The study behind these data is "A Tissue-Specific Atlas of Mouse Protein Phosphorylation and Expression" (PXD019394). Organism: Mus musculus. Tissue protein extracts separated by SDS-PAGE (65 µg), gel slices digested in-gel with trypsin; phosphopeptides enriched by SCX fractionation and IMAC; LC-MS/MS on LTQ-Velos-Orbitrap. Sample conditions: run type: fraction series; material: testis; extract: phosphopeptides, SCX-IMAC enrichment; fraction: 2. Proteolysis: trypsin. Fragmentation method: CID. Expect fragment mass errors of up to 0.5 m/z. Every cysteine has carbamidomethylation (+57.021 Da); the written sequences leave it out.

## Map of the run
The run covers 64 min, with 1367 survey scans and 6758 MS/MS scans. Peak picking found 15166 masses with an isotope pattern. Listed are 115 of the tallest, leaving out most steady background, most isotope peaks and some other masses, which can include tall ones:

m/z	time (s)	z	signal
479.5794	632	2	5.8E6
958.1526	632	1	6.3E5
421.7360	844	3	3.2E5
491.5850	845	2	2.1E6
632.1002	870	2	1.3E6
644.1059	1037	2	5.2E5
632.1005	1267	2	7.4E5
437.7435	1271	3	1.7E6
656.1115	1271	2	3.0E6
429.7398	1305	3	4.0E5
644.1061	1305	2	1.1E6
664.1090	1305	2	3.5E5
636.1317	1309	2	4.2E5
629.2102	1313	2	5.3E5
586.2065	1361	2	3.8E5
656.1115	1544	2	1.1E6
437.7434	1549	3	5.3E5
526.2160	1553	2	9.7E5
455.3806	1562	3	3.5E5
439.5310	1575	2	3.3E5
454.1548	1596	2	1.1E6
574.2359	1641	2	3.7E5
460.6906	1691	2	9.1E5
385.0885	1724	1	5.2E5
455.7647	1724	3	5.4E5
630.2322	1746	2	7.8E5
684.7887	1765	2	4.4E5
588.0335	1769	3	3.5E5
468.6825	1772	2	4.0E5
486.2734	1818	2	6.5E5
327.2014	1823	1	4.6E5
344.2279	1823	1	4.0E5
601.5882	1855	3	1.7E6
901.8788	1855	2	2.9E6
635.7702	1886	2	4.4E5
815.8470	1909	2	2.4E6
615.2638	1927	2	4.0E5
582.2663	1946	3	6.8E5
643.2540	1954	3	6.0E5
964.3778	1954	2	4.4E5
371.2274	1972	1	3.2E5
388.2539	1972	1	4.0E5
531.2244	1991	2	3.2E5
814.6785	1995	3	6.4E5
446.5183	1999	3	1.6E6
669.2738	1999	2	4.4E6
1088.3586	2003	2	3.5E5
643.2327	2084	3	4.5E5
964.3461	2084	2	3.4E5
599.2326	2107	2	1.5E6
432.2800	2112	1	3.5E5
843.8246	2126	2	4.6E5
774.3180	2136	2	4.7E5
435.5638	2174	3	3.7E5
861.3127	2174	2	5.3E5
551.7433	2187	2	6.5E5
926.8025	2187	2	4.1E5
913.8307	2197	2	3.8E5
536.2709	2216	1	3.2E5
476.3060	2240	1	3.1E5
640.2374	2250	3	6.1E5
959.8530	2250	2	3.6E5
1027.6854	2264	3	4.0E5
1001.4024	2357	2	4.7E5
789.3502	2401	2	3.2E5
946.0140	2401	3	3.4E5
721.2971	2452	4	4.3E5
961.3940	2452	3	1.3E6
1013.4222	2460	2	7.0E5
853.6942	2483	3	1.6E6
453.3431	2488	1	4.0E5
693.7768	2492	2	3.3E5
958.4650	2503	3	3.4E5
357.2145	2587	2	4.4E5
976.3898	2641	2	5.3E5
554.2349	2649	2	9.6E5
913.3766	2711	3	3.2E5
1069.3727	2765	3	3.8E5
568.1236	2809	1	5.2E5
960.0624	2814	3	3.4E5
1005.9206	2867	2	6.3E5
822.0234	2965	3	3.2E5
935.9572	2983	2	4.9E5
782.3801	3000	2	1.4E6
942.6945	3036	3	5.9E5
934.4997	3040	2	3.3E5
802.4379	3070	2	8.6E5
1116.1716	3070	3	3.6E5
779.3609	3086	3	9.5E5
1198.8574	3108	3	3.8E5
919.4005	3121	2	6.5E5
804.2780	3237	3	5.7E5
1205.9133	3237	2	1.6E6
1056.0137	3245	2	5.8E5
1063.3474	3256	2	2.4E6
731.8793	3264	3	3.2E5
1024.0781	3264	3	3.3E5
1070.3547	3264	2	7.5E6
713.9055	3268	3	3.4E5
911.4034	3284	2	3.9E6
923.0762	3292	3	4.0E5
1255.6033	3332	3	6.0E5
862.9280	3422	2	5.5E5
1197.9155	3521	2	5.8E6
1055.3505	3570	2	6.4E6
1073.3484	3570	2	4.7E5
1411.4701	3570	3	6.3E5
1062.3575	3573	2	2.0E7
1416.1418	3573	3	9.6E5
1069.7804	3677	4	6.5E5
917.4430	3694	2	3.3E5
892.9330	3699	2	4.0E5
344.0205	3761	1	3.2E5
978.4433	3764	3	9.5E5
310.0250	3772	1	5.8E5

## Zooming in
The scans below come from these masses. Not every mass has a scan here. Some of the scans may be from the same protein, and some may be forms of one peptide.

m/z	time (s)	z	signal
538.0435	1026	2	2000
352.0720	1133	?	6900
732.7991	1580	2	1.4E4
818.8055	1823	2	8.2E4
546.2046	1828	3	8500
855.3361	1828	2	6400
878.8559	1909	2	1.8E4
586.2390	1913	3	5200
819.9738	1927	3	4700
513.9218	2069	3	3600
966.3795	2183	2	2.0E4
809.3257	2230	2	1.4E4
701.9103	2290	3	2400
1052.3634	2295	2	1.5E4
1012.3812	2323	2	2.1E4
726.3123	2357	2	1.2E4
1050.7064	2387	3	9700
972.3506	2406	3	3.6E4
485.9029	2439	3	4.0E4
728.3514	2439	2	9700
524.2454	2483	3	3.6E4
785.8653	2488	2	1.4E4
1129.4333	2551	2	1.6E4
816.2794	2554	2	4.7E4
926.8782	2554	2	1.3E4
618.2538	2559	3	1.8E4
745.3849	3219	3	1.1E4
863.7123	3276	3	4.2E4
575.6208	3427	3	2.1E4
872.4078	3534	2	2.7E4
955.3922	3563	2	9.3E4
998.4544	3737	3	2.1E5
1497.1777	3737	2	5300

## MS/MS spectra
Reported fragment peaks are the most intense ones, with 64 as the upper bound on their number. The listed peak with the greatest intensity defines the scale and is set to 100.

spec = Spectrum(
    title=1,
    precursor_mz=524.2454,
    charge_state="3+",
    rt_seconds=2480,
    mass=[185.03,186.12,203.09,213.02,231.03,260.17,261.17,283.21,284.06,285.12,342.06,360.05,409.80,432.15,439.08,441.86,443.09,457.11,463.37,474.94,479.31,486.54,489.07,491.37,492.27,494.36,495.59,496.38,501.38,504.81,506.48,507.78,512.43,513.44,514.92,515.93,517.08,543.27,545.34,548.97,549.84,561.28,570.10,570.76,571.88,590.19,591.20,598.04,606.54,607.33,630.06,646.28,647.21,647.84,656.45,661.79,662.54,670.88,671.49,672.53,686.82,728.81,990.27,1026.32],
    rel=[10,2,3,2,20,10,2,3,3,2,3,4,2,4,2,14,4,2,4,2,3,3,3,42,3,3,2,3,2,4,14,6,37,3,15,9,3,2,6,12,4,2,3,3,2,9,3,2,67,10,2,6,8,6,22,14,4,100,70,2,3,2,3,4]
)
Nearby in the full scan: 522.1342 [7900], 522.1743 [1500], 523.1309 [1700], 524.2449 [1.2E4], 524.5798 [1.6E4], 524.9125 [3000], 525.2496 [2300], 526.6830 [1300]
Ion assignments:
260.17	y(2) +IK
432.15	y(4) +GD
545.34	y(5) +I
646.28	y(6) +T
441.86	y(8)++ +HV
491.37	y(9)++ +V
548.97	y(10)++ +D
606.54	y(11)++ +D
670.88	y(12)++ +E
231.03	b(2) +DD
360.05	b(3) +E
590.19	b(5) +DD
463.37	b(8)++ +VHV
1026.32	b(9) +T
656.45	b(12)++ +IGD
661.79	y(12)-H2O++
213.02	b(2)-H2O
342.06	b(3)-H2O
203.09	a(2)
591.20	b(5) M+1
Likeliest peptide: DDEDDVHVTIGDIK (99%)
From: Pre-mRNA 3'-end-processing factor FIP1 (Fip1l1, Q9D824)

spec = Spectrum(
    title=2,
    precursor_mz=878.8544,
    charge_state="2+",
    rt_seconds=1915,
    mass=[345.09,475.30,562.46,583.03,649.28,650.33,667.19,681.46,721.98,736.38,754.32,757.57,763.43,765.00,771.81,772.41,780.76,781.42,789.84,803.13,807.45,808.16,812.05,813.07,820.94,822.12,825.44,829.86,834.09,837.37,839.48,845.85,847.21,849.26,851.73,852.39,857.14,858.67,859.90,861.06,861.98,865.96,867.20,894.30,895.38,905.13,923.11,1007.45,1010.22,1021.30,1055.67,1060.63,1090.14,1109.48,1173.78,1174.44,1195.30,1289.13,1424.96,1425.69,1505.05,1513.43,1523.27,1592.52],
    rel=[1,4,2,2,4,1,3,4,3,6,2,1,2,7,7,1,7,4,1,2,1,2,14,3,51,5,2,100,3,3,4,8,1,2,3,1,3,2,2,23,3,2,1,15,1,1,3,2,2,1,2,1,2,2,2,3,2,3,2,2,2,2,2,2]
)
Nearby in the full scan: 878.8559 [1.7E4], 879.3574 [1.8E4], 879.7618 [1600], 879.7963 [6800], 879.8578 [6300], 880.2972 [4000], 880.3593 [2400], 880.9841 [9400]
Ion assignments:
475.30	y(4)
562.46	y(5) +S
649.28	y(6) +S
736.38	y(7) +S
837.37	y(8) +T
894.30	y(9) +G
1174.44	y(11) +S(ph)L
583.03	b(5)
1021.30	b(9)
765.00	b(7)-H3PO4
845.85	b(7)-NH3
923.11	b(9)-H3PO4
1010.22	b(10)-H3PO4
1425.69	b(14)-H3PO4
721.98	a(6)
829.86	precursor-H3PO4++
650.33	y(6) M+1
895.38	y(9) M+1
Likeliest peptide: AQS(ph)TDS(ph)LGTSSSLQSK (85%); else AQST(ph)DS(ph)LGTSSSLQSK (10%)
From: Rab GTPase-binding effector protein 1 (Rabep1, O35551)

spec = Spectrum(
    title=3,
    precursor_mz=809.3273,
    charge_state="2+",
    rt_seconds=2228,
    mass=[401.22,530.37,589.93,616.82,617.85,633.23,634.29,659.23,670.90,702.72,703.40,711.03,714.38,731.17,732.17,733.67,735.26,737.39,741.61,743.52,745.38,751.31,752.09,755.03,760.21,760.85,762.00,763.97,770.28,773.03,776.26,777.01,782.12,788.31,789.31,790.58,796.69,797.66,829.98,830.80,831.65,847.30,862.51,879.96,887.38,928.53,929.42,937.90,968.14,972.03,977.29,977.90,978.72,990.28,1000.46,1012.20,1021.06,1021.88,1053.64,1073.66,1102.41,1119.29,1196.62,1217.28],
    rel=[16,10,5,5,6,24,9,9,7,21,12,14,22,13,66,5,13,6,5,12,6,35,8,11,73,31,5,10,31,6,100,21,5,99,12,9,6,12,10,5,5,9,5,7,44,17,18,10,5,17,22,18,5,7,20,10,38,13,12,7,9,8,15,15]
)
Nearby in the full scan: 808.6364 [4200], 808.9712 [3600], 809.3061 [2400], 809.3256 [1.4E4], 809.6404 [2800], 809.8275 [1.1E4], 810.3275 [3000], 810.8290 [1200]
Ion assignments:
401.22	y(3) +PER
530.37	y(4) +E
659.23	y(5) +E
788.31	y(6) +E
887.38	y(7) +V
1000.46	y(8) +L
1196.62	y(10) +PV
731.17	b(6)
1217.28	b(10)
633.23	b(6)-H3PO4
732.17	b(7)-H3PO4
990.28	b(9)-H3PO4
760.21	precursor-H3PO4++
634.29	b(6)-H3PO4 M+1
789.31	y(6) M+1
Likeliest peptide: S(ph)SS(ph)PVLVEEEPER (55%); else SS(ph)S(ph)PVLVEEEPER (30%); else S(ph)S(ph)SPVLVEEEPER (15%)
From: Phosphatase and actin regulator 4 (Phactr4, Q501J7)

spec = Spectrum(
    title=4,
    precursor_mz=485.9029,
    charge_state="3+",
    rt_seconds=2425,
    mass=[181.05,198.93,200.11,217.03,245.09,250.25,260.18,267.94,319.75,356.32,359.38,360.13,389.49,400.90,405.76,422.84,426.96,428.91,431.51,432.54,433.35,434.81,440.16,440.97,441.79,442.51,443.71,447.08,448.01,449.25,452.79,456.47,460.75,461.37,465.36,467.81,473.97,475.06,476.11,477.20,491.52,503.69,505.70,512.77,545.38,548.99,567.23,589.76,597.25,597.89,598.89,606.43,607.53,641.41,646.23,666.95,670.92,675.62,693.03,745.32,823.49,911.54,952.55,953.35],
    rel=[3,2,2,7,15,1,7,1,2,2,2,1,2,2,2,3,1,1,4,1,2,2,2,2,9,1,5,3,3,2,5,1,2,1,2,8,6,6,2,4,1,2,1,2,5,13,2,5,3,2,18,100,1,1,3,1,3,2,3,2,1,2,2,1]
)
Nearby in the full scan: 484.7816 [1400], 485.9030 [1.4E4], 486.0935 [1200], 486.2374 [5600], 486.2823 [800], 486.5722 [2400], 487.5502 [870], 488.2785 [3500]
Against scan 1, the neutral mass is about 115.03 Da lighter. The peaks in common include scan 1's y(2), y(5), y(8)++, y(10)++, y(11)++ and y(12)++. Moved by the same mass, divided by the ion's charge: scan 1's b(3) to 245.09 (b(2) here), b(9) to 911.54 (b(8) here), b(12)++ to 598.89 (b(11)++ here).
Ion assignments:
260.18	y(2) +IK
545.38	y(5) +IGD
745.32	y(7) +VT
441.79	y(8)++ +H
548.99	y(10)++ +DV
606.43	y(11)++ +D
670.92	y(12)++ +E
245.09	b(2) +DE
356.32	b(6)++
911.54	b(8) +VT
512.77	b(9)++ +I
598.89	b(11)++ +GD
Likeliest peptide: DEDDVHVTIGDIK (99%)
From: Pre-mRNA 3'-end-processing factor FIP1 (Fip1l1, Q9D824)

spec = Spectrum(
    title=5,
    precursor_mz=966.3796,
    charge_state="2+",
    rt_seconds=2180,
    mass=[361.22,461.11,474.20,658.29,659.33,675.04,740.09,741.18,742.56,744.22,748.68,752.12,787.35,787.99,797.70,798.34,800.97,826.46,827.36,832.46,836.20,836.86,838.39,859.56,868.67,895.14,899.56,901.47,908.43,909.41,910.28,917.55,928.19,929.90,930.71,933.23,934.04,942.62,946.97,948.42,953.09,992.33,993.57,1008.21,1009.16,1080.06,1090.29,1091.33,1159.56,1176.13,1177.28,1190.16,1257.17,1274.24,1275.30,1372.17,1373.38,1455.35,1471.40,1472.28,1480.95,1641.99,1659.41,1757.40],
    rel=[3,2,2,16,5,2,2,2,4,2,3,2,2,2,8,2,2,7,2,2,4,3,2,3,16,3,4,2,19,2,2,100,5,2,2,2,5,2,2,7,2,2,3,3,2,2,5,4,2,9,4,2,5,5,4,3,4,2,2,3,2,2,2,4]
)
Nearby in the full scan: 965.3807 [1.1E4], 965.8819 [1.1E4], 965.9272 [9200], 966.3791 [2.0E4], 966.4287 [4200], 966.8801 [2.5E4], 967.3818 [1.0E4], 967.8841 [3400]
Ion assignments:
361.22	y(3) +GER
474.20	y(4) +L
658.29	y(6) +PS
826.46	y(8) +PA
1090.29	y(10) +PS(ph)
800.97	y(14)++
836.20	y(15)++ +A
675.04	b(6)
1274.24	b(11)
1757.40	b(16)
895.14	y(9)-H3PO4
992.33	y(10)-H3PO4
1159.56	y(11)-H3PO4
1373.38	y(13)-H3PO4
787.35	y(15)-H3PO4++
744.22	b(7)-H3PO4
1008.21	b(9)-H3PO4
1176.13	b(11)-H3PO4
1659.41	b(16)-H3PO4
917.55	precursor-H3PO4++
659.33	y(6) M+1
827.36	y(8) M+1
1009.16	b(9)-H3PO4 M+1
1091.33	y(10) M+1
1177.28	b(11)-H3PO4 M+1
1275.30	b(11) M+1
Likeliest peptide: MEAEVDS(ph)PS(ph)PAPSLGER (99%)
From: Chromodomain helicase DNA binding protein 3 (Chd3, B1AR17)

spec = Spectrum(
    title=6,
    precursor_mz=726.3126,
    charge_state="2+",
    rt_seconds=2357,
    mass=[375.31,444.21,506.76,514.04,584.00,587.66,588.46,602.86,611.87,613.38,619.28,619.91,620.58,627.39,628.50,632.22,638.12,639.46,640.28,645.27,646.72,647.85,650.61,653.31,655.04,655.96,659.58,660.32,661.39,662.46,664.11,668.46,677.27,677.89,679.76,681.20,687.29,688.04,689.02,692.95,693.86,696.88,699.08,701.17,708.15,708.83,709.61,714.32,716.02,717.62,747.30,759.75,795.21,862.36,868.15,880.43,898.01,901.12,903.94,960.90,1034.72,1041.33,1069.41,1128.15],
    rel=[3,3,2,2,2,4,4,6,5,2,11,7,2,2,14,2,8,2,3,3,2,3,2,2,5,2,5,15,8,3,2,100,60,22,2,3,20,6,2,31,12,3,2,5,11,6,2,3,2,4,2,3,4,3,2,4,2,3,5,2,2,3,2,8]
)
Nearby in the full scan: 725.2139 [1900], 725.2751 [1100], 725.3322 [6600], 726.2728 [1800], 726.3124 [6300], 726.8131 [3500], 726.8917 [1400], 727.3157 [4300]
Ion assignments:
375.31	y(3) +SRI
1041.33	y(9)
1128.15	y(10) +S
444.21	y(4)-H3PO4
632.22	y(6)-H3PO4
677.27	precursor-H3PO4++
Likeliest peptide: LPISS(ph)GSTSS(ph)SRI (20%); else LPISSGS(ph)TSS(ph)SRI (15%); else LPISS(ph)GS(ph)TSSSRI (10%); else LPISS(ph)GSTS(ph)SSRI (10%)
From: Adhesion G-protein coupled receptor G1 (Adgrg1, Q8K209), if the peptide is right

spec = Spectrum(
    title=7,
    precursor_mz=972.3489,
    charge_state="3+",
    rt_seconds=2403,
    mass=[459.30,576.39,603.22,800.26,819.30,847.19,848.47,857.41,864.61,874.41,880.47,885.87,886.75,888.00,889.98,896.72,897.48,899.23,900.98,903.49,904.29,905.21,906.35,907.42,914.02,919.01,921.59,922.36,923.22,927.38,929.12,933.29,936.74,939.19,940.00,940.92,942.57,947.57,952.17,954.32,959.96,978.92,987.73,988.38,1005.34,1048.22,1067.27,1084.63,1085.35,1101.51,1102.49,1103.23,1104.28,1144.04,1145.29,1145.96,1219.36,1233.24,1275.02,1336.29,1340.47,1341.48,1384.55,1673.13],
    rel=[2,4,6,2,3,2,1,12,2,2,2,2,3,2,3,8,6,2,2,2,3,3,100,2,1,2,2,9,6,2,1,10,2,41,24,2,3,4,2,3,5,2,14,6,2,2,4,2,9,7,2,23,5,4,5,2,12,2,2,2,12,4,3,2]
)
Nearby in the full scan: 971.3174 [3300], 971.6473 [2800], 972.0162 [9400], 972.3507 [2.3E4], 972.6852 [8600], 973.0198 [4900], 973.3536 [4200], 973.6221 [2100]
Ion assignments:
819.30	y(7)
906.35	y(15)++
987.73	y(16)++ +Y
1145.29	y(19)++ +SDL
1103.23	b(10)
1048.22	b(18)++
1340.47	y(23)-H2O++
922.36	b(9)-H2O
1085.35	b(10)-H2O
857.41	y(15)-H3PO4++ or y(14)++
1219.36	y(11)-H3PO4 or b(21)++
939.19	precursor-H3PO4+++
923.22	b(9)-H2O M+1
Likeliest peptide: ESTGSYSDLYPDS(ph)DDS(ph)SEDQVENSK with an M+1 precursor (35%); else ESTGSYSDLYPDS(ph)DDSS(ph)EDQVENSK with an M+1 precursor (30%); else ESTGSYSDLYPDSDDS(ph)S(ph)EDQVENSK with an M+1 precursor (20%)
From: Ubiquitin carboxyl-terminal hydrolase 34 (Usp34, Q6ZQ93)

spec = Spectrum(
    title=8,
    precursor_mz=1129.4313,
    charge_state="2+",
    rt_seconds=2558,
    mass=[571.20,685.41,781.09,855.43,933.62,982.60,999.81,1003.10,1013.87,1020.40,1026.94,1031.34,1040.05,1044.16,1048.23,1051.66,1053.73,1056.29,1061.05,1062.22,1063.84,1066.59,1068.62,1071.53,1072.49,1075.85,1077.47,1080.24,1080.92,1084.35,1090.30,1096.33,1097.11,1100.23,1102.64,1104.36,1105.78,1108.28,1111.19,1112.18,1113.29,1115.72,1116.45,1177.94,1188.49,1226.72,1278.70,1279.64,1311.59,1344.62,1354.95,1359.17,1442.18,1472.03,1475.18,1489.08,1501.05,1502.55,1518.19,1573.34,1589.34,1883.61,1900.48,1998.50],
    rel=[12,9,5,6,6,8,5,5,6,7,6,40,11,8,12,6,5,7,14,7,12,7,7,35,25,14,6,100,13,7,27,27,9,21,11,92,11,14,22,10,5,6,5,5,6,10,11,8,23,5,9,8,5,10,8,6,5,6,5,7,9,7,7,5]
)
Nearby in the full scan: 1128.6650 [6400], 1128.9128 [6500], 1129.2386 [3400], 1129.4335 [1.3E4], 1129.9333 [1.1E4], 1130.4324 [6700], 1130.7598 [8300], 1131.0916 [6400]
Ion assignments:
571.20	y(5)
685.41	y(6) +N
1573.34	b(13)
1883.61	b(16) +NPV
982.60	y(9)-H2O
1063.84	y(18)-H2O++
1900.48	b(17)-H3PO4
1080.24	precursor-H3PO4++
Likeliest peptide: IQASELS(ph)DS(ph)S(ph)GEENPVDLK (25%); else IQAS(ph)ELS(ph)DSS(ph)GEENPVDLK (20%); else IQAS(ph)ELS(ph)DS(ph)SGEENPVDLK (15%); else IQAS(ph)ELSDS(ph)S(ph)GEENPVDLK (15%)
From: ATPase MORC2B (Morc2b, Q8C5W4), if the peptide is right

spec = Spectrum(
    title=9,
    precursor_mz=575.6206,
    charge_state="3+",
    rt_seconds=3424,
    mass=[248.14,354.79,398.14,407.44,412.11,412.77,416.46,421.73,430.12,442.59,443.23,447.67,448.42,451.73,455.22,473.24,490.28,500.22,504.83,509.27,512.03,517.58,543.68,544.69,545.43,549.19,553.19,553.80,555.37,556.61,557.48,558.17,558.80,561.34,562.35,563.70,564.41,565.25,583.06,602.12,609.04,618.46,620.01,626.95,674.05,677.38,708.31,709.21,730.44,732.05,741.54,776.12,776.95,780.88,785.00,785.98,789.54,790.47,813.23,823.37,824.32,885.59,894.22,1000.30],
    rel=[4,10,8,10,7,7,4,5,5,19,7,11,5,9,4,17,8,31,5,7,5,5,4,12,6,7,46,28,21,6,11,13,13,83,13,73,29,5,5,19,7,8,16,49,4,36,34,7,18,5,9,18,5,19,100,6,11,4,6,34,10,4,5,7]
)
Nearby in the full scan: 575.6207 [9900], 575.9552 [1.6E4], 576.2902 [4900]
Ion assignments:
248.14	y(2) +TK
490.28	y(4) +EI
561.34	y(5) +A
708.31	y(6) +F
354.79	y(6)++
823.37	y(7) +D
412.11	y(7)++
447.67	y(8)++ +A
504.83	y(9)++ +N
553.19	y(10)++ +P
626.95	y(11)++ +F
677.38	y(12)++ +T
741.54	y(13)++ +Q
785.00	y(14)++ +S
473.24	b(4)
451.73	b(8)++
509.27	b(9)++ +D
618.46	b(11)++ +FA
455.22	b(4)-H2O
407.44	b(7)-H2O++
442.59	b(8)-H2O++
500.22	b(9)-H2O++
730.44	b(13)-H2O++
780.88	b(14)-H2O++
544.69	y(10)-NH3++ or y(10)-H2O++
562.35	y(5) M+1
709.21	y(6) M+1
824.32	y(7) M+1
Likeliest peptide: (carb)-LSQTFPNADFAEITK (75%)
From: Albumin (Alb, P07724), if the peptide is right

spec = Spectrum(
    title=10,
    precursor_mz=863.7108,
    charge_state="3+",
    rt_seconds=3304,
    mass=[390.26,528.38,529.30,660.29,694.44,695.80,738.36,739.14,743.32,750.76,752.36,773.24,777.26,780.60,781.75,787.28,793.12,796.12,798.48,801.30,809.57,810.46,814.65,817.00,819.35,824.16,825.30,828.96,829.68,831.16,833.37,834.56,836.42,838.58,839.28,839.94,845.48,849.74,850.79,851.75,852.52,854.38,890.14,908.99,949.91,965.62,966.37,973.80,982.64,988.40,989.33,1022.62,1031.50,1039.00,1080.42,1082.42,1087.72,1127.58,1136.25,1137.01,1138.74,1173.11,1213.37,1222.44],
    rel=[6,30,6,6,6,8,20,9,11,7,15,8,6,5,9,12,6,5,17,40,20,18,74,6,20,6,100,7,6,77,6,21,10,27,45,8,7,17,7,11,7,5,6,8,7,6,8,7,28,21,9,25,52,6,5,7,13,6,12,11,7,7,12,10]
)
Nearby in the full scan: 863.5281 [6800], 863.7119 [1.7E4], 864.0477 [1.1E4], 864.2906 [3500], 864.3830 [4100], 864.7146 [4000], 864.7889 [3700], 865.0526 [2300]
Ion assignments:
528.38	y(5)
773.24	y(7) +NM
988.40	y(9) +NT
801.30	b(13)++
908.99	b(15)++ +NT
966.37	b(16)++ +N
1031.50	b(17)++ +M
1222.44	b(21)++
695.80	b(12)-H3PO4++
752.36	b(13)-H3PO4++
809.57	b(14)-H3PO4++
1022.62	b(17)-H2O++
1087.72	b(19)-H3PO4++
1173.11	b(21)-H3PO4++
982.64	b(17)-H3PO4++ or y(17)-H2O++
831.16	precursor-H3PO4+++
529.30	y(5) M+1
989.33	y(9) M+1
Likeliest peptide: AQLS(ph)KQSS(ph)FAS(ph)LLNTNMPIGNK (45%); else AQLS(ph)KQS(ph)SFAS(ph)LLNTNMPIGNK (35%); else AQLS(ph)KQS(ph)S(ph)FASLLNTNMPIGNK (10%)
From: Ubiquitin carboxyl-terminal hydrolase 34 (Usp34, Q6ZQ93)

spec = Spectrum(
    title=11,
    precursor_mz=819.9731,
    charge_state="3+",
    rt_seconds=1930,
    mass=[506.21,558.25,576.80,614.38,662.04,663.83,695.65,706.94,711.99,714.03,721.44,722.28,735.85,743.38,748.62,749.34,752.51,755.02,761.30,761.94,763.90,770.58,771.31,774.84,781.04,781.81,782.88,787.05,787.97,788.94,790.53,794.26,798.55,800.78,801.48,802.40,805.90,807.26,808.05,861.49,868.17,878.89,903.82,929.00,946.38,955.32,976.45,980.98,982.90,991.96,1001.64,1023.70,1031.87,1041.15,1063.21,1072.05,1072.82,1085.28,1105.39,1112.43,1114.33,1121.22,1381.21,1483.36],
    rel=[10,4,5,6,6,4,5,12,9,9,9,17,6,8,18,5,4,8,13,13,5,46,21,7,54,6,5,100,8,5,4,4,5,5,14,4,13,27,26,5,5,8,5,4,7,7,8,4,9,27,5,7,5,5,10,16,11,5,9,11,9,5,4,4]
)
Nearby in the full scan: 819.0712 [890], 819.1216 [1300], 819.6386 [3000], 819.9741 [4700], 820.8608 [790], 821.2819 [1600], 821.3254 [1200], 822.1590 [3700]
Ion assignments:
506.21	y(4)
706.94	y(12)++
771.31	y(13)++ +E
878.89	y(15)++ +QS
1072.05	y(18)++ +CPE
714.03	b(12)++
976.45	b(17)++
1105.39	b(19)++ +EE
761.30	y(7)-H3PO4
722.28	y(13)-H3PO4++
805.90	y(14)-H2O++
982.90	y(17)-H2O++
1112.43	y(19)-H2O++
1031.87	b(18)-H2O++
991.96	y(17)++ or b(18)-H3PO4++
1063.21	y(18)-H2O++ or y(18)-NH3++
1114.33	b(10)-H3PO4 or y(10)-H2O
787.05	precursor-H3PO4+++
Likeliest peptide: NTVCPEQSES(ph)LTGDS(ph)GEEETK with an M+1 precursor (50%); else NTVCPEQSESLT(ph)GDS(ph)GEEETK with an M+1 precursor (20%); else NTVCPEQSES(ph)LT(ph)GDSGEEETK with an M+1 precursor (15%)
From: Zinc finger protein 687 (Znf687, Q9D2D7)

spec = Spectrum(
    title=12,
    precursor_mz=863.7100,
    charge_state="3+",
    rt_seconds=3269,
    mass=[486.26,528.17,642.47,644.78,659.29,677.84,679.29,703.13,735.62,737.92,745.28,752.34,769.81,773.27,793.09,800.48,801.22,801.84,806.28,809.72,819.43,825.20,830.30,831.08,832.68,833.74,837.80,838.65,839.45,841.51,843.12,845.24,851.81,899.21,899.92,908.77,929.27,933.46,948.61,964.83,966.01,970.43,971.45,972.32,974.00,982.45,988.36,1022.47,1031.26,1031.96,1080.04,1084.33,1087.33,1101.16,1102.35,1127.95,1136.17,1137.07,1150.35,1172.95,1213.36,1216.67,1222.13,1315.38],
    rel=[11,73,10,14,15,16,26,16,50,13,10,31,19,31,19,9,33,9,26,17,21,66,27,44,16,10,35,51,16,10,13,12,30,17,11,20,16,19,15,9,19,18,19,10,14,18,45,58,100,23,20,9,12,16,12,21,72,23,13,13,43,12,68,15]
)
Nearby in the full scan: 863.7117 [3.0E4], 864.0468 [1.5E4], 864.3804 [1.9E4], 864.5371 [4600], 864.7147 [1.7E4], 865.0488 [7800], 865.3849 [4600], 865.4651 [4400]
Ion assignments:
528.17	y(5)
659.29	y(6) +M
773.27	y(7) +N
988.36	y(9) +NT
800.48	y(14)++
801.22	b(13)++
908.77	b(15)++ +NT
966.01	b(16)++ +N
1031.26	b(17)++ +M
1080.04	b(18)++ +P
1136.17	b(19)++ +I
1222.13	b(21)++ +GN
970.43	y(9)-H2O
642.47	y(12)-H3PO4++
677.84	y(13)-H3PO4++
679.29	b(11)-H2O++
735.62	b(12)-H2O++
752.34	b(13)-H3PO4++
899.92	b(15)-H2O++
1022.47	b(17)-H2O++
1087.33	b(19)-H3PO4++
1172.95	b(21)-H3PO4++
982.45	b(17)-H3PO4++ or y(17)-H2O++
831.08	precursor-H3PO4+++
Likeliest peptide: AQLS(ph)KQS(ph)SFAS(ph)LLNTNMPIGNK (40%); else AQLS(ph)KQSS(ph)FAS(ph)LLNTNMPIGNK (30%); else AQLS(ph)KQS(ph)S(ph)FASLLNTNMPIGNK (20%)
From: Ubiquitin carboxyl-terminal hydrolase 34 (Usp34, Q6ZQ93)

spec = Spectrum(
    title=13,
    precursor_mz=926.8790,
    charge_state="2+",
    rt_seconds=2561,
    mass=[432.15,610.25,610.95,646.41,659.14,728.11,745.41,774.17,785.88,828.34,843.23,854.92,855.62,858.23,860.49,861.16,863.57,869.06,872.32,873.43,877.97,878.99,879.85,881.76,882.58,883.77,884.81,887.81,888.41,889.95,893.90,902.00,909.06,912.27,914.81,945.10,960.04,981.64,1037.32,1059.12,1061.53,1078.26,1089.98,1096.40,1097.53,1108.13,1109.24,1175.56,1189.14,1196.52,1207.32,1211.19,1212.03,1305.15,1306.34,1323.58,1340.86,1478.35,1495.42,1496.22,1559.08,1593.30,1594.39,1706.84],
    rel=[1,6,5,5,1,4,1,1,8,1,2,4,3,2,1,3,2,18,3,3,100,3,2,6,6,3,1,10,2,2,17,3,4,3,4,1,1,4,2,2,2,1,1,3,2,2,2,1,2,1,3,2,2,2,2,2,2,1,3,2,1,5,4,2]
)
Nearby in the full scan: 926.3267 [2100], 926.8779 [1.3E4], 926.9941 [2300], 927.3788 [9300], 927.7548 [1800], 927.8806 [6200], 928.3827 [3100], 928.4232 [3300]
Ion assignments:
646.41	y(6)
882.58	y(8) +HV
981.64	y(9) +V
785.88	y(14)++
872.32	b(7)
1207.32	b(10) +VHV
659.14	b(6)-H3PO4
774.17	b(7)-H3PO4
873.43	b(8)-H3PO4
1109.24	b(10)-H3PO4
1323.58	b(12)-H3PO4
1495.42	b(14)-H3PO4
877.97	precursor-H3PO4++
883.77	y(8) M+1
1496.22	b(14)-H3PO4 M+1
Likeliest peptide: S(ph)DDDEDDVHVTIGDIK (99%)
From: Pre-mRNA 3'-end-processing factor FIP1 (Fip1l1, Q9D824)

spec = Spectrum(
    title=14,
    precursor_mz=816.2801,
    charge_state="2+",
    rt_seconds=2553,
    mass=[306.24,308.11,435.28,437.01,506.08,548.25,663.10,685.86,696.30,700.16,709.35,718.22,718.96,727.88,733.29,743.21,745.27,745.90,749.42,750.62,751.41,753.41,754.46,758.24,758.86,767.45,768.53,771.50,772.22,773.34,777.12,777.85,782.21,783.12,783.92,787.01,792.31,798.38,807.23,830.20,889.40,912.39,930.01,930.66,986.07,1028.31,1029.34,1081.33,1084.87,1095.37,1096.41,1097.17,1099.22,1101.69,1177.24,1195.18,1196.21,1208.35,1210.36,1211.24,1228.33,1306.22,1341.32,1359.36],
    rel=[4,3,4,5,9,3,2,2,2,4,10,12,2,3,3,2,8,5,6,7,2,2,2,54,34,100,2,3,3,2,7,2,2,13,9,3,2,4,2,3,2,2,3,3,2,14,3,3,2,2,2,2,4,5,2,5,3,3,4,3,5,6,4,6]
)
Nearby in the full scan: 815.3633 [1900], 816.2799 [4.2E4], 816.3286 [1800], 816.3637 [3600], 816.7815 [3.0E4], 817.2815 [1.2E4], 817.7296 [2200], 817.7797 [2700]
Ion assignments:
306.24	y(2) +MR
435.28	y(3) +E
548.25	y(4) +L
830.20	y(6) +S(ph)D
1028.31	y(8) +PT
1195.18	y(9) +S(ph)
308.11	b(2) +FC
437.01	b(3) +E
1306.22	y(10)-H2O
506.08	b(4)-H3PO4
986.07	b(8)-H3PO4
1099.22	b(9)-H3PO4
1228.33	b(10)-H3PO4
1359.36	b(11)-H3PO4
767.45	precursor-H3PO4++
807.23	precursor-H2O++
1029.34	y(8) M+1
1196.21	y(9) M+1
Likeliest peptide: FCES(ph)PTS(ph)DLEMR (55%); else FCES(ph)PT(ph)SDLEMR (40%)
From: Zinc finger protein 608 (Znf608, Q56A10)

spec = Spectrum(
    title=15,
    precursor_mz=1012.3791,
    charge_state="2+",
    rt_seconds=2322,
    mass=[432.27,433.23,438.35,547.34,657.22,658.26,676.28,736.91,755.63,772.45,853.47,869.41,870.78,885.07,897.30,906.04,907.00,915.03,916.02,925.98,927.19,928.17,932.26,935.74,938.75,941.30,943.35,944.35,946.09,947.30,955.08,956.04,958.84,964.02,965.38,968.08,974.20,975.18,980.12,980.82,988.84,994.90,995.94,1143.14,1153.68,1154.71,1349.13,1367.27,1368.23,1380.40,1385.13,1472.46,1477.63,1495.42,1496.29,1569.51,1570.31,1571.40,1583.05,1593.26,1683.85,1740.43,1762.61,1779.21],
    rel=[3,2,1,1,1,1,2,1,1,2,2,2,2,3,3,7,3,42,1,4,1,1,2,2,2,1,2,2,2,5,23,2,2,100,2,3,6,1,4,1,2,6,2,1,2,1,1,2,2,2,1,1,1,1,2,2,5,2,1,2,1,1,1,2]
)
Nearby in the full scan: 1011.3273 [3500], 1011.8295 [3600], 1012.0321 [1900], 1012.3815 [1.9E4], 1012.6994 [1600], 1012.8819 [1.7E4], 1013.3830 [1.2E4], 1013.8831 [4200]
Ion assignments:
432.27	y(4)
676.28	y(6) +ED
1569.51	y(13)
Likeliest peptide: LGNGISDDLS(ph)S(ph)EEDGEAR (75%); else LGNGIS(ph)DDLSS(ph)EEDGEAR (10%); else LGNGIS(ph)DDLS(ph)SEEDGEAR (5%)
From: Protein PHTF1 (Phtf1, Q9QZ09)

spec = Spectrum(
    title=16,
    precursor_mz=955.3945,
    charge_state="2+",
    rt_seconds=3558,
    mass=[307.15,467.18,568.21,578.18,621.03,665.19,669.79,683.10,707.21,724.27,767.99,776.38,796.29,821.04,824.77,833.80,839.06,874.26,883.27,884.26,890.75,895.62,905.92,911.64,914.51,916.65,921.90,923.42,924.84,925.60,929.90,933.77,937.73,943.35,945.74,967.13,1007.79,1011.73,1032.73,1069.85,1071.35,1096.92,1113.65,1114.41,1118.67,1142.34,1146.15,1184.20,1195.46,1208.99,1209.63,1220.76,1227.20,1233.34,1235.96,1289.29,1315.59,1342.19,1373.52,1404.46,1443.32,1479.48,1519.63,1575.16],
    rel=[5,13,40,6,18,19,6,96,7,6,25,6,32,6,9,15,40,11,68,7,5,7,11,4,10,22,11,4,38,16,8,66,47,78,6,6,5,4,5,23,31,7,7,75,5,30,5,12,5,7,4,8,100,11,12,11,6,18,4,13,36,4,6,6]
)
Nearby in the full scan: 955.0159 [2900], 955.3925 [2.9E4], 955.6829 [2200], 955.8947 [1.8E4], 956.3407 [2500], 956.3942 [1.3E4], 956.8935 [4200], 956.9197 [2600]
Ion assignments:
307.15	y(2) +CK
467.18	y(3) +C
568.21	y(4) +T
683.10	y(5) +D
796.29	y(6) +L
943.35	y(7) +F
1071.35	y(8) +Q
1142.34	y(9) +A
1289.29	y(10) +F
1404.46	y(11) +D
1519.63	y(12) +D
833.80	y(13)++ +M(ox)
883.27	y(14)++ +V
621.03	b(5)
767.99	b(6) +F
839.06	b(7) +A
967.13	b(8) +Q
1114.41	b(9) +F
1227.20	b(10) +L
1342.19	b(11) +D
1443.32	b(12) +T
665.19	y(5)-H2O
824.77	y(13)-H2O++
874.26	y(14)-H2O++
821.04	b(7)-H2O
Likeliest peptide: (carb)-TVM(ox)DDFAQFLDTCCK (90%)
From: Albumin (Alb, P07724)

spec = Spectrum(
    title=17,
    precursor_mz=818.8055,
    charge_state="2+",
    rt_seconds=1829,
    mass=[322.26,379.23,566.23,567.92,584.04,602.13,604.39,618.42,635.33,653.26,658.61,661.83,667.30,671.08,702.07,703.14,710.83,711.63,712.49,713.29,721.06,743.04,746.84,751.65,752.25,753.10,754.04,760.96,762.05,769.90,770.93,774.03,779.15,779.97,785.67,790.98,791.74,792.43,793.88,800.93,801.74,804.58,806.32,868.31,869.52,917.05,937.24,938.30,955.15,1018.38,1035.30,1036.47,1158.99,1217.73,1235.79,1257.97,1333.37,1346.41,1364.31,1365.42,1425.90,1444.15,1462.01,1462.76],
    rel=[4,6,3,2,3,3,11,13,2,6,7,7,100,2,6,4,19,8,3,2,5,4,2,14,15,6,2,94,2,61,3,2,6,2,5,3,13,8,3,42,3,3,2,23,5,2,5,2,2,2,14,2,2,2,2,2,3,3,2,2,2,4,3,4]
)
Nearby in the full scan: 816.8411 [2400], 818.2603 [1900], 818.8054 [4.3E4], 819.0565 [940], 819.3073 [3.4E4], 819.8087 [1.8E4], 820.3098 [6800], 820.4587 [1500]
Ion assignments:
322.26	y(2) +FR
379.23	y(3) +G
604.39	y(5) +PQ
868.31	y(7) +PS(ph)
1035.30	y(8) +S(ph)
1333.37	y(11) +PSN
667.30	y(11)++
710.83	y(12)++ +S
602.13	b(6)
937.24	y(8)-H3PO4
1018.38	y(8)-NH3
618.42	y(11)-H3PO4++
661.83	y(12)-H3PO4++
671.08	b(7)-H3PO4
752.25	b(7)-NH3
769.90	precursor-H3PO4++
753.10	b(7)-NH3 M+1
938.30	y(8)-H3PO4 M+1
1036.47	y(8) M+1
Likeliest peptide: ESSPSNS(ph)PS(ph)PQGFR (95%)
From: Rab11 family-interacting protein 1 (Rab11fip1, Q9D620)

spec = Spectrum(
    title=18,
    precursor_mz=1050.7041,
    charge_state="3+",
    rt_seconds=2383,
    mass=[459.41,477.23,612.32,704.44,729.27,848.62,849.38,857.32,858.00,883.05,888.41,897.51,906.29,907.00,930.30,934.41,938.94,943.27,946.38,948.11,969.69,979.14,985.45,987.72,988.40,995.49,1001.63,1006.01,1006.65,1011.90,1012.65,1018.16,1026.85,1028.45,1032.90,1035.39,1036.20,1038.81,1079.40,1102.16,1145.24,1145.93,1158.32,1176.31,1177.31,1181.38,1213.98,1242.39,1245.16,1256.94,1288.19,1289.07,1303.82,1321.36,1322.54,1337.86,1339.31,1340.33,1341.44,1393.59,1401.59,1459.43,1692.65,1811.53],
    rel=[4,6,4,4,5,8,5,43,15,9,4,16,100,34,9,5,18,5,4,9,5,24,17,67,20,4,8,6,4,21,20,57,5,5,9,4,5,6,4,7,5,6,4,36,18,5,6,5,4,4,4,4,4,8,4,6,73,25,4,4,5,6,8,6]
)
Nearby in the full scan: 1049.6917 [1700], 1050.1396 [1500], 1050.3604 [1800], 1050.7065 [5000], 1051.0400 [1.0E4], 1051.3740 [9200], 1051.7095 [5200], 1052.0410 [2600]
Ion assignments:
477.23	y(4)
858.00	y(14)++
1811.53	y(15) +P
906.29	y(15)++
987.72	y(16)++ +Y
1145.24	y(19)++ +SDL
1176.31	b(10)
1339.31	b(11) +Y
848.62	y(14)-H2O++
938.94	y(16)-H3PO4++
995.49	y(17)-H3PO4++
1158.32	b(10)-H2O
1321.36	b(11)-H2O
897.51	y(15)-H2O++ or y(15)-NH3++
930.30	y(8)-H2O or b(8)-H2O
948.11	b(8) or y(8)
979.14	y(16)-NH3++ or y(16)-H2O++
1018.16	precursor-H3PO4+++
1177.31	b(10) M+1
1322.54	b(11)-H2O M+1
1340.33	b(11) M+1
Likeliest peptide: RESTGSY(ph)SDLYPDS(ph)DDS(ph)SEDQVENSK (30%); else RESTGSY(ph)SDLYPDS(ph)DDSS(ph)EDQVENSK (15%); else RESTGSY(ph)SDLYPDSDDS(ph)S(ph)EDQVENSK (10%)
From: Ubiquitin carboxyl-terminal hydrolase 34 (Usp34, Q6ZQ93), if the peptide is right

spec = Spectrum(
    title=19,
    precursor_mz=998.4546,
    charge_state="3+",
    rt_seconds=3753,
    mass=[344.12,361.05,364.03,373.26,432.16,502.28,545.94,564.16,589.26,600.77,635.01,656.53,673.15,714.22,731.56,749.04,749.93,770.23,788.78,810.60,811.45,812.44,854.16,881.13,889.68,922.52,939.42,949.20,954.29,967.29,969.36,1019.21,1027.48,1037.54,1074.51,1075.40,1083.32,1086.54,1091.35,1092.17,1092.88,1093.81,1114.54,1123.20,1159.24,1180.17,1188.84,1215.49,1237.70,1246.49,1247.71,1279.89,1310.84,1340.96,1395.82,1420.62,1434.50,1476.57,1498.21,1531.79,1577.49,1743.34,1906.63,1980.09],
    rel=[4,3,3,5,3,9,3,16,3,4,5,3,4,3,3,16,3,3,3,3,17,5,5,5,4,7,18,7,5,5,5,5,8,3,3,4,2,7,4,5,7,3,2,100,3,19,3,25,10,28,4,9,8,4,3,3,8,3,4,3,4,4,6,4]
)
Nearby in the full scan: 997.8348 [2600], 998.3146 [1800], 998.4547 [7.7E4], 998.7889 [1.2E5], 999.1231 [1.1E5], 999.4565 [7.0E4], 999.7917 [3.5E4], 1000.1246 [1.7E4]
Ion assignments:
373.26	y(3) +EPK
502.28	y(4) +E
714.22	y(6) +LV
811.45	y(7) +P
939.42	y(8) +Q
1086.54	y(9) +F
1980.09	y(17)
1074.51	y(19)++ +PA
1123.20	y(20)++ +P
1180.17	y(21)++ +N
1279.89	y(23)++ +EA
1395.82	y(25)++ +CA
364.03	b(2) +(carb)-CC
564.16	b(4) +AE
749.04	b(6) +AN
954.29	b(17)++
1092.17	b(19)++ +FQ
1246.49	b(22)++ +PLV
922.52	y(8)-NH3
788.78	b(14)-H2O++
1237.70	b(22)-H2O++
1215.49	y(10) or y(22)++
812.44	y(7) M+1
Likeliest peptide: (carb)-CCAEANPPACYGTVLAEFQPLVEEPK (90%)
From: Albumin (Alb, P07724)

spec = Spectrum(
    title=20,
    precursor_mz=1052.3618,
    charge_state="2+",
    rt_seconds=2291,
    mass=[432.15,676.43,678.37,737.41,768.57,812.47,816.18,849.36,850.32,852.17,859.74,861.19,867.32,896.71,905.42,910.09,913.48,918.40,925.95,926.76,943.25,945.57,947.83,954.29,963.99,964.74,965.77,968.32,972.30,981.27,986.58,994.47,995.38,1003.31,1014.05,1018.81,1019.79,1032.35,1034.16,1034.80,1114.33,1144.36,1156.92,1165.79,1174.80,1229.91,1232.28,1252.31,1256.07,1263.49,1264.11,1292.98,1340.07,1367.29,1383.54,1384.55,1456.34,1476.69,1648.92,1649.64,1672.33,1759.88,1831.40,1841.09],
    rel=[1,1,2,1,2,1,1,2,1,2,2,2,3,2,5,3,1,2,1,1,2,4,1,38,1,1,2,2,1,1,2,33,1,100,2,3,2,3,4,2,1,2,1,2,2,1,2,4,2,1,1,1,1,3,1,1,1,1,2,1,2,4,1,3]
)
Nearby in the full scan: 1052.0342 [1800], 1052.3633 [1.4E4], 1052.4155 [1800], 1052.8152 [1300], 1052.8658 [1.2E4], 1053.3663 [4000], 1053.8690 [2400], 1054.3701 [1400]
Ion assignments:
1252.31	y(10)
1367.29	y(11) +D
910.09	y(15)++
954.29	y(8)-H2O
918.40	y(16)-H3PO4++
867.32	b(9)-H3PO4
1034.16	b(10)-H3PO4
1003.31	precursor-H3PO4++
Likeliest peptide: LGNGIS(ph)DDLS(ph)S(ph)EEDGEAR (90%)
From: Protein PHTF1 (Phtf1, Q9QZ09)

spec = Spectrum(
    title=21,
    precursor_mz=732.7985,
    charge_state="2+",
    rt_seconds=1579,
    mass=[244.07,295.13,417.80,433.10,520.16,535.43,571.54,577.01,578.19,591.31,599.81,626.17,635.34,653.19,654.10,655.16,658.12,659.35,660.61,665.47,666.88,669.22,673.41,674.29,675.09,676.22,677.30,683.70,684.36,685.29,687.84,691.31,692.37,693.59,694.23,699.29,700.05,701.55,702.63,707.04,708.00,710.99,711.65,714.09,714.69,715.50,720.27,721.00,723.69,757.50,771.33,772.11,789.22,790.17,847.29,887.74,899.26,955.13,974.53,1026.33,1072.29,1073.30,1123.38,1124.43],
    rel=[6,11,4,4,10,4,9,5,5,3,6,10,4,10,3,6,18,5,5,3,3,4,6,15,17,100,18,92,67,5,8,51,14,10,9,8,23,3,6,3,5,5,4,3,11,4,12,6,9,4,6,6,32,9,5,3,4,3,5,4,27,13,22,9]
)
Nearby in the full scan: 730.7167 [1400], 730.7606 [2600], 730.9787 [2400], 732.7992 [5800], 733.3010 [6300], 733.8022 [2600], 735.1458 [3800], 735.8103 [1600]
Ion assignments:
244.07	y(2) +PK
676.22	y(6)
790.17	y(7) +N
847.29	y(8) +G
1072.29	y(11) +PGA
675.09	b(8)
789.22	b(9) +N
578.19	y(6)-H3PO4
658.12	y(6)-H2O
599.81	y(13)-H3PO4++
295.13	b(4)-H3PO4
520.16	b(7)-H3PO4
577.01	b(8)-H3PO4
691.31	b(9)-H3PO4
1123.38	b(13)-H3PO4
683.70	precursor-H3PO4++
723.69	precursor-H2O++
677.30	y(6) M+1
692.37	b(9)-H3PO4 M+1
1073.30	y(11) M+1
1124.43	b(13)-H3PO4 M+1
Likeliest peptide: APGS(ph)PGAGNPPGT(ph)PK (90%)
From: Zinc finger protein 608 (Znf608, Q56A10)

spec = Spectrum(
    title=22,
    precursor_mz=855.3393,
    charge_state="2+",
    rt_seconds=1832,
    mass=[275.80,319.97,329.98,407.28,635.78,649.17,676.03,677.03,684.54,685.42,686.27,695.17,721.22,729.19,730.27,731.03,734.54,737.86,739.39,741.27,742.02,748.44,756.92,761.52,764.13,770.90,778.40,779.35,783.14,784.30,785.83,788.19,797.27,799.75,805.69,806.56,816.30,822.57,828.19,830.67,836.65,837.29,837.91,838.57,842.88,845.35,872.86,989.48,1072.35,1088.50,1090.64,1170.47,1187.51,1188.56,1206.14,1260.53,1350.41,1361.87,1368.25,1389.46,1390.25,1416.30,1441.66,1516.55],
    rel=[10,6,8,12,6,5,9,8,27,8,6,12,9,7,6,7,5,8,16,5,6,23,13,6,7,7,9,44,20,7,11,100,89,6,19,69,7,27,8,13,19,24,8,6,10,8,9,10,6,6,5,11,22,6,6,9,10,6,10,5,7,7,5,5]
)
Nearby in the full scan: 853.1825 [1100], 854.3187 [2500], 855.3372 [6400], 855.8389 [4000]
Ion assignments:
822.57	y(7)
1187.51	y(10) +PTS(ph)
1368.25	y(11) +T(ph)
741.27	y(12)++ +L
1072.35	y(9)-H2O
1170.47	y(10)-NH3
1350.41	y(11)-H2O
635.78	y(11)-H3PO4++
721.22	y(6) or b(6)
989.48	y(8) or b(8)
806.56	precursor-H3PO4++
1188.56	y(10) M+1
Likeliest peptide: EVLT(ph)PTS(ph)TSDNETR (35%); else EVLT(ph)PT(ph)STSDNETR (25%); else EVLT(ph)PTSTS(ph)DNETR (25%); else EVLT(ph)PTSTSDNET(ph)R (5%)
From: Ubiquitin carboxyl-terminal hydrolase 34 (Usp34, Q6ZQ93)

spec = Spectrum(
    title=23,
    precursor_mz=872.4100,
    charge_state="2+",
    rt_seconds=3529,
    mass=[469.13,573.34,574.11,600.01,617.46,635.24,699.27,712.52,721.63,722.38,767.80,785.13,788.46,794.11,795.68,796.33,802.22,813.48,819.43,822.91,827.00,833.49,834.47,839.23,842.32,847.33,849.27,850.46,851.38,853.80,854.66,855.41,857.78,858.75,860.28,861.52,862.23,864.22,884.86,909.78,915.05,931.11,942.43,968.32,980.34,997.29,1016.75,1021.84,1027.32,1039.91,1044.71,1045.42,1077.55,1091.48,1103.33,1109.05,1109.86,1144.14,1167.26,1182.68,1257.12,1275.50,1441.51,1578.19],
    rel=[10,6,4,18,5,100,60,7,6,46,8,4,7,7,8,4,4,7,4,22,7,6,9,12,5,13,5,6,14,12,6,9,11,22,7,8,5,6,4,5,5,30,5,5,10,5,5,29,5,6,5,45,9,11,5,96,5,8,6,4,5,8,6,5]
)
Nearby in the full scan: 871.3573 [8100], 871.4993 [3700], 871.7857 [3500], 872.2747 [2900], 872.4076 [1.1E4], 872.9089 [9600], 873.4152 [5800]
Ion assignments:
635.24	y(5)
722.38	y(6) +S
1045.42	y(8) +CY
1275.50	y(10) +MV
469.13	b(4)
600.01	b(5) +M
699.27	b(6) +V
1027.32	y(8)-H2O
1441.51	y(12)-H2O
842.32	b(7)-NH3
1091.48	b(9)-H2O
Likeliest peptide: (carb)-IQLAMVCYSPDFEK (40%)
From: Glutathione S-transferase Mu 2 (Gstm2, P15626), if the peptide is right

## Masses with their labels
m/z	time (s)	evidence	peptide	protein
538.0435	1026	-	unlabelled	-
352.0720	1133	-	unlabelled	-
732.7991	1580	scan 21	APGS(ph)PGAGNPPGT(ph)PK	Znf608
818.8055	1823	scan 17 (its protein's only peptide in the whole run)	ESSPSNS(ph)PS(ph)PQGFR	Rab11fip1 (rests on one peptide)
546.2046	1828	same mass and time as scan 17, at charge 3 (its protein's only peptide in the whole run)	ESSPSNS(ph)PS(ph)PQGFR	Rab11fip1 (rests on one peptide)
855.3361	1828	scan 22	EVLT(ph)PTS(ph)TSDNETR (site uncertain)	Usp34
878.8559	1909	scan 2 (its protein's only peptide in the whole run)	AQS(ph)TDS(ph)LGTSSSLQSK (site uncertain)	Rabep1 (rests on one peptide)
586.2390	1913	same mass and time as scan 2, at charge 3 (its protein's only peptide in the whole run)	AQS(ph)TDS(ph)LGTSSSLQSK (site uncertain)	Rabep1 (rests on one peptide)
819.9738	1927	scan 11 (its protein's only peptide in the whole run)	NTVCPEQSES(ph)LTGDS(ph)GEEETK with an M+1 precursor (site uncertain)	Znf687 (rests on one peptide)
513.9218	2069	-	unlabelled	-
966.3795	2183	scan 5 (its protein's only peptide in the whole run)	MEAEVDS(ph)PS(ph)PAPSLGER	Chd3 (rests on one peptide)
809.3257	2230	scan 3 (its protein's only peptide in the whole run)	S(ph)SS(ph)PVLVEEEPER (site uncertain)	Phactr4 (rests on one peptide)
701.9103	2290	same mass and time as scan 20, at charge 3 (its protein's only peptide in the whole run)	LGNGIS(ph)DDLS(ph)S(ph)EEDGEAR	Phtf1 (rests on one peptide)
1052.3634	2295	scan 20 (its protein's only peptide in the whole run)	LGNGIS(ph)DDLS(ph)S(ph)EEDGEAR	Phtf1 (rests on one peptide)
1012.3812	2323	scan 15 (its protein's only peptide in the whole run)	LGNGISDDLS(ph)S(ph)EEDGEAR (site uncertain)	Phtf1 (rests on one peptide)
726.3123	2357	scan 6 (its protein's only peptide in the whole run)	LPISS(ph)GSTSS(ph)SRI (only a guess)	Adgrg1, if the peptide is right (rests on one peptide)
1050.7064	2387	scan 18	RESTGSY(ph)SDLYPDS(ph)DDS(ph)SEDQVENSK (only a guess)	Usp34, if the peptide is right
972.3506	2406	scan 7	ESTGSYSDLYPDS(ph)DDS(ph)SEDQVENSK with an M+1 precursor (site uncertain)	Usp34
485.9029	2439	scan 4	DEDDVHVTIGDIK	Fip1l1
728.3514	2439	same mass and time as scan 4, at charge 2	DEDDVHVTIGDIK	Fip1l1
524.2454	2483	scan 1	DDEDDVHVTIGDIK	Fip1l1
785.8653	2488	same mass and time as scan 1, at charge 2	DDEDDVHVTIGDIK	Fip1l1
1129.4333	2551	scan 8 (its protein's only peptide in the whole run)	IQASELS(ph)DS(ph)S(ph)GEENPVDLK (only a guess)	Morc2b, if the peptide is right (rests on one peptide)
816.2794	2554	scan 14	FCES(ph)PTS(ph)DLEMR (site uncertain)	Znf608
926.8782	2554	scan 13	S(ph)DDDEDDVHVTIGDIK	Fip1l1
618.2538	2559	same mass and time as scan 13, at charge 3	S(ph)DDDEDDVHVTIGDIK	Fip1l1
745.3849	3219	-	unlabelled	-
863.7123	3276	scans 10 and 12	AQLS(ph)KQSS(ph)FAS(ph)LLNTNMPIGNK (site uncertain)	Usp34
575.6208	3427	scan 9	(carb)-LSQTFPNADFAEITK (uncertain)	Alb, if the peptide is right
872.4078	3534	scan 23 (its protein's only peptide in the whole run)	(carb)-IQLAMVCYSPDFEK (only a guess)	Gstm2, if the peptide is right (rests on one peptide)
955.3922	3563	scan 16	(carb)-TVM(ox)DDFAQFLDTCCK	Alb
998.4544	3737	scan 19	(carb)-CCAEANPPACYGTVLAEFQPLVEEPK	Alb
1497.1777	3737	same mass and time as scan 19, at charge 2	(carb)-CCAEANPPACYGTVLAEFQPLVEEPK	Alb

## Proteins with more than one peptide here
- Scans 1, 4 and 13: 3 peptides of Pre-mRNA 3'-end-processing factor FIP1 (Fip1l1, Q9D824). These scans cover residues 88-103 of its 581 residues.
- Scans 7, 10, 12 and 22: 3 peptides of Ubiquitin carboxyl-terminal hydrolase 34 (Usp34, Q6ZQ93). These scans cover residues 480-501, 1494-1518 and 3415-3428 of its 3582 residues. Scan 18 may belong here too.
- Scans 14 and 21: 2 peptides of Zinc finger protein 608 (Znf608, Q56A10). These scans cover residues 417-428 and 623-637 of its 1511 residues.
- Scans 16 and 19: 2 peptides of Albumin (Alb, P07724). These scans cover residues 384-409 and 570-584 of its 608 residues. Scan 9 may belong here too.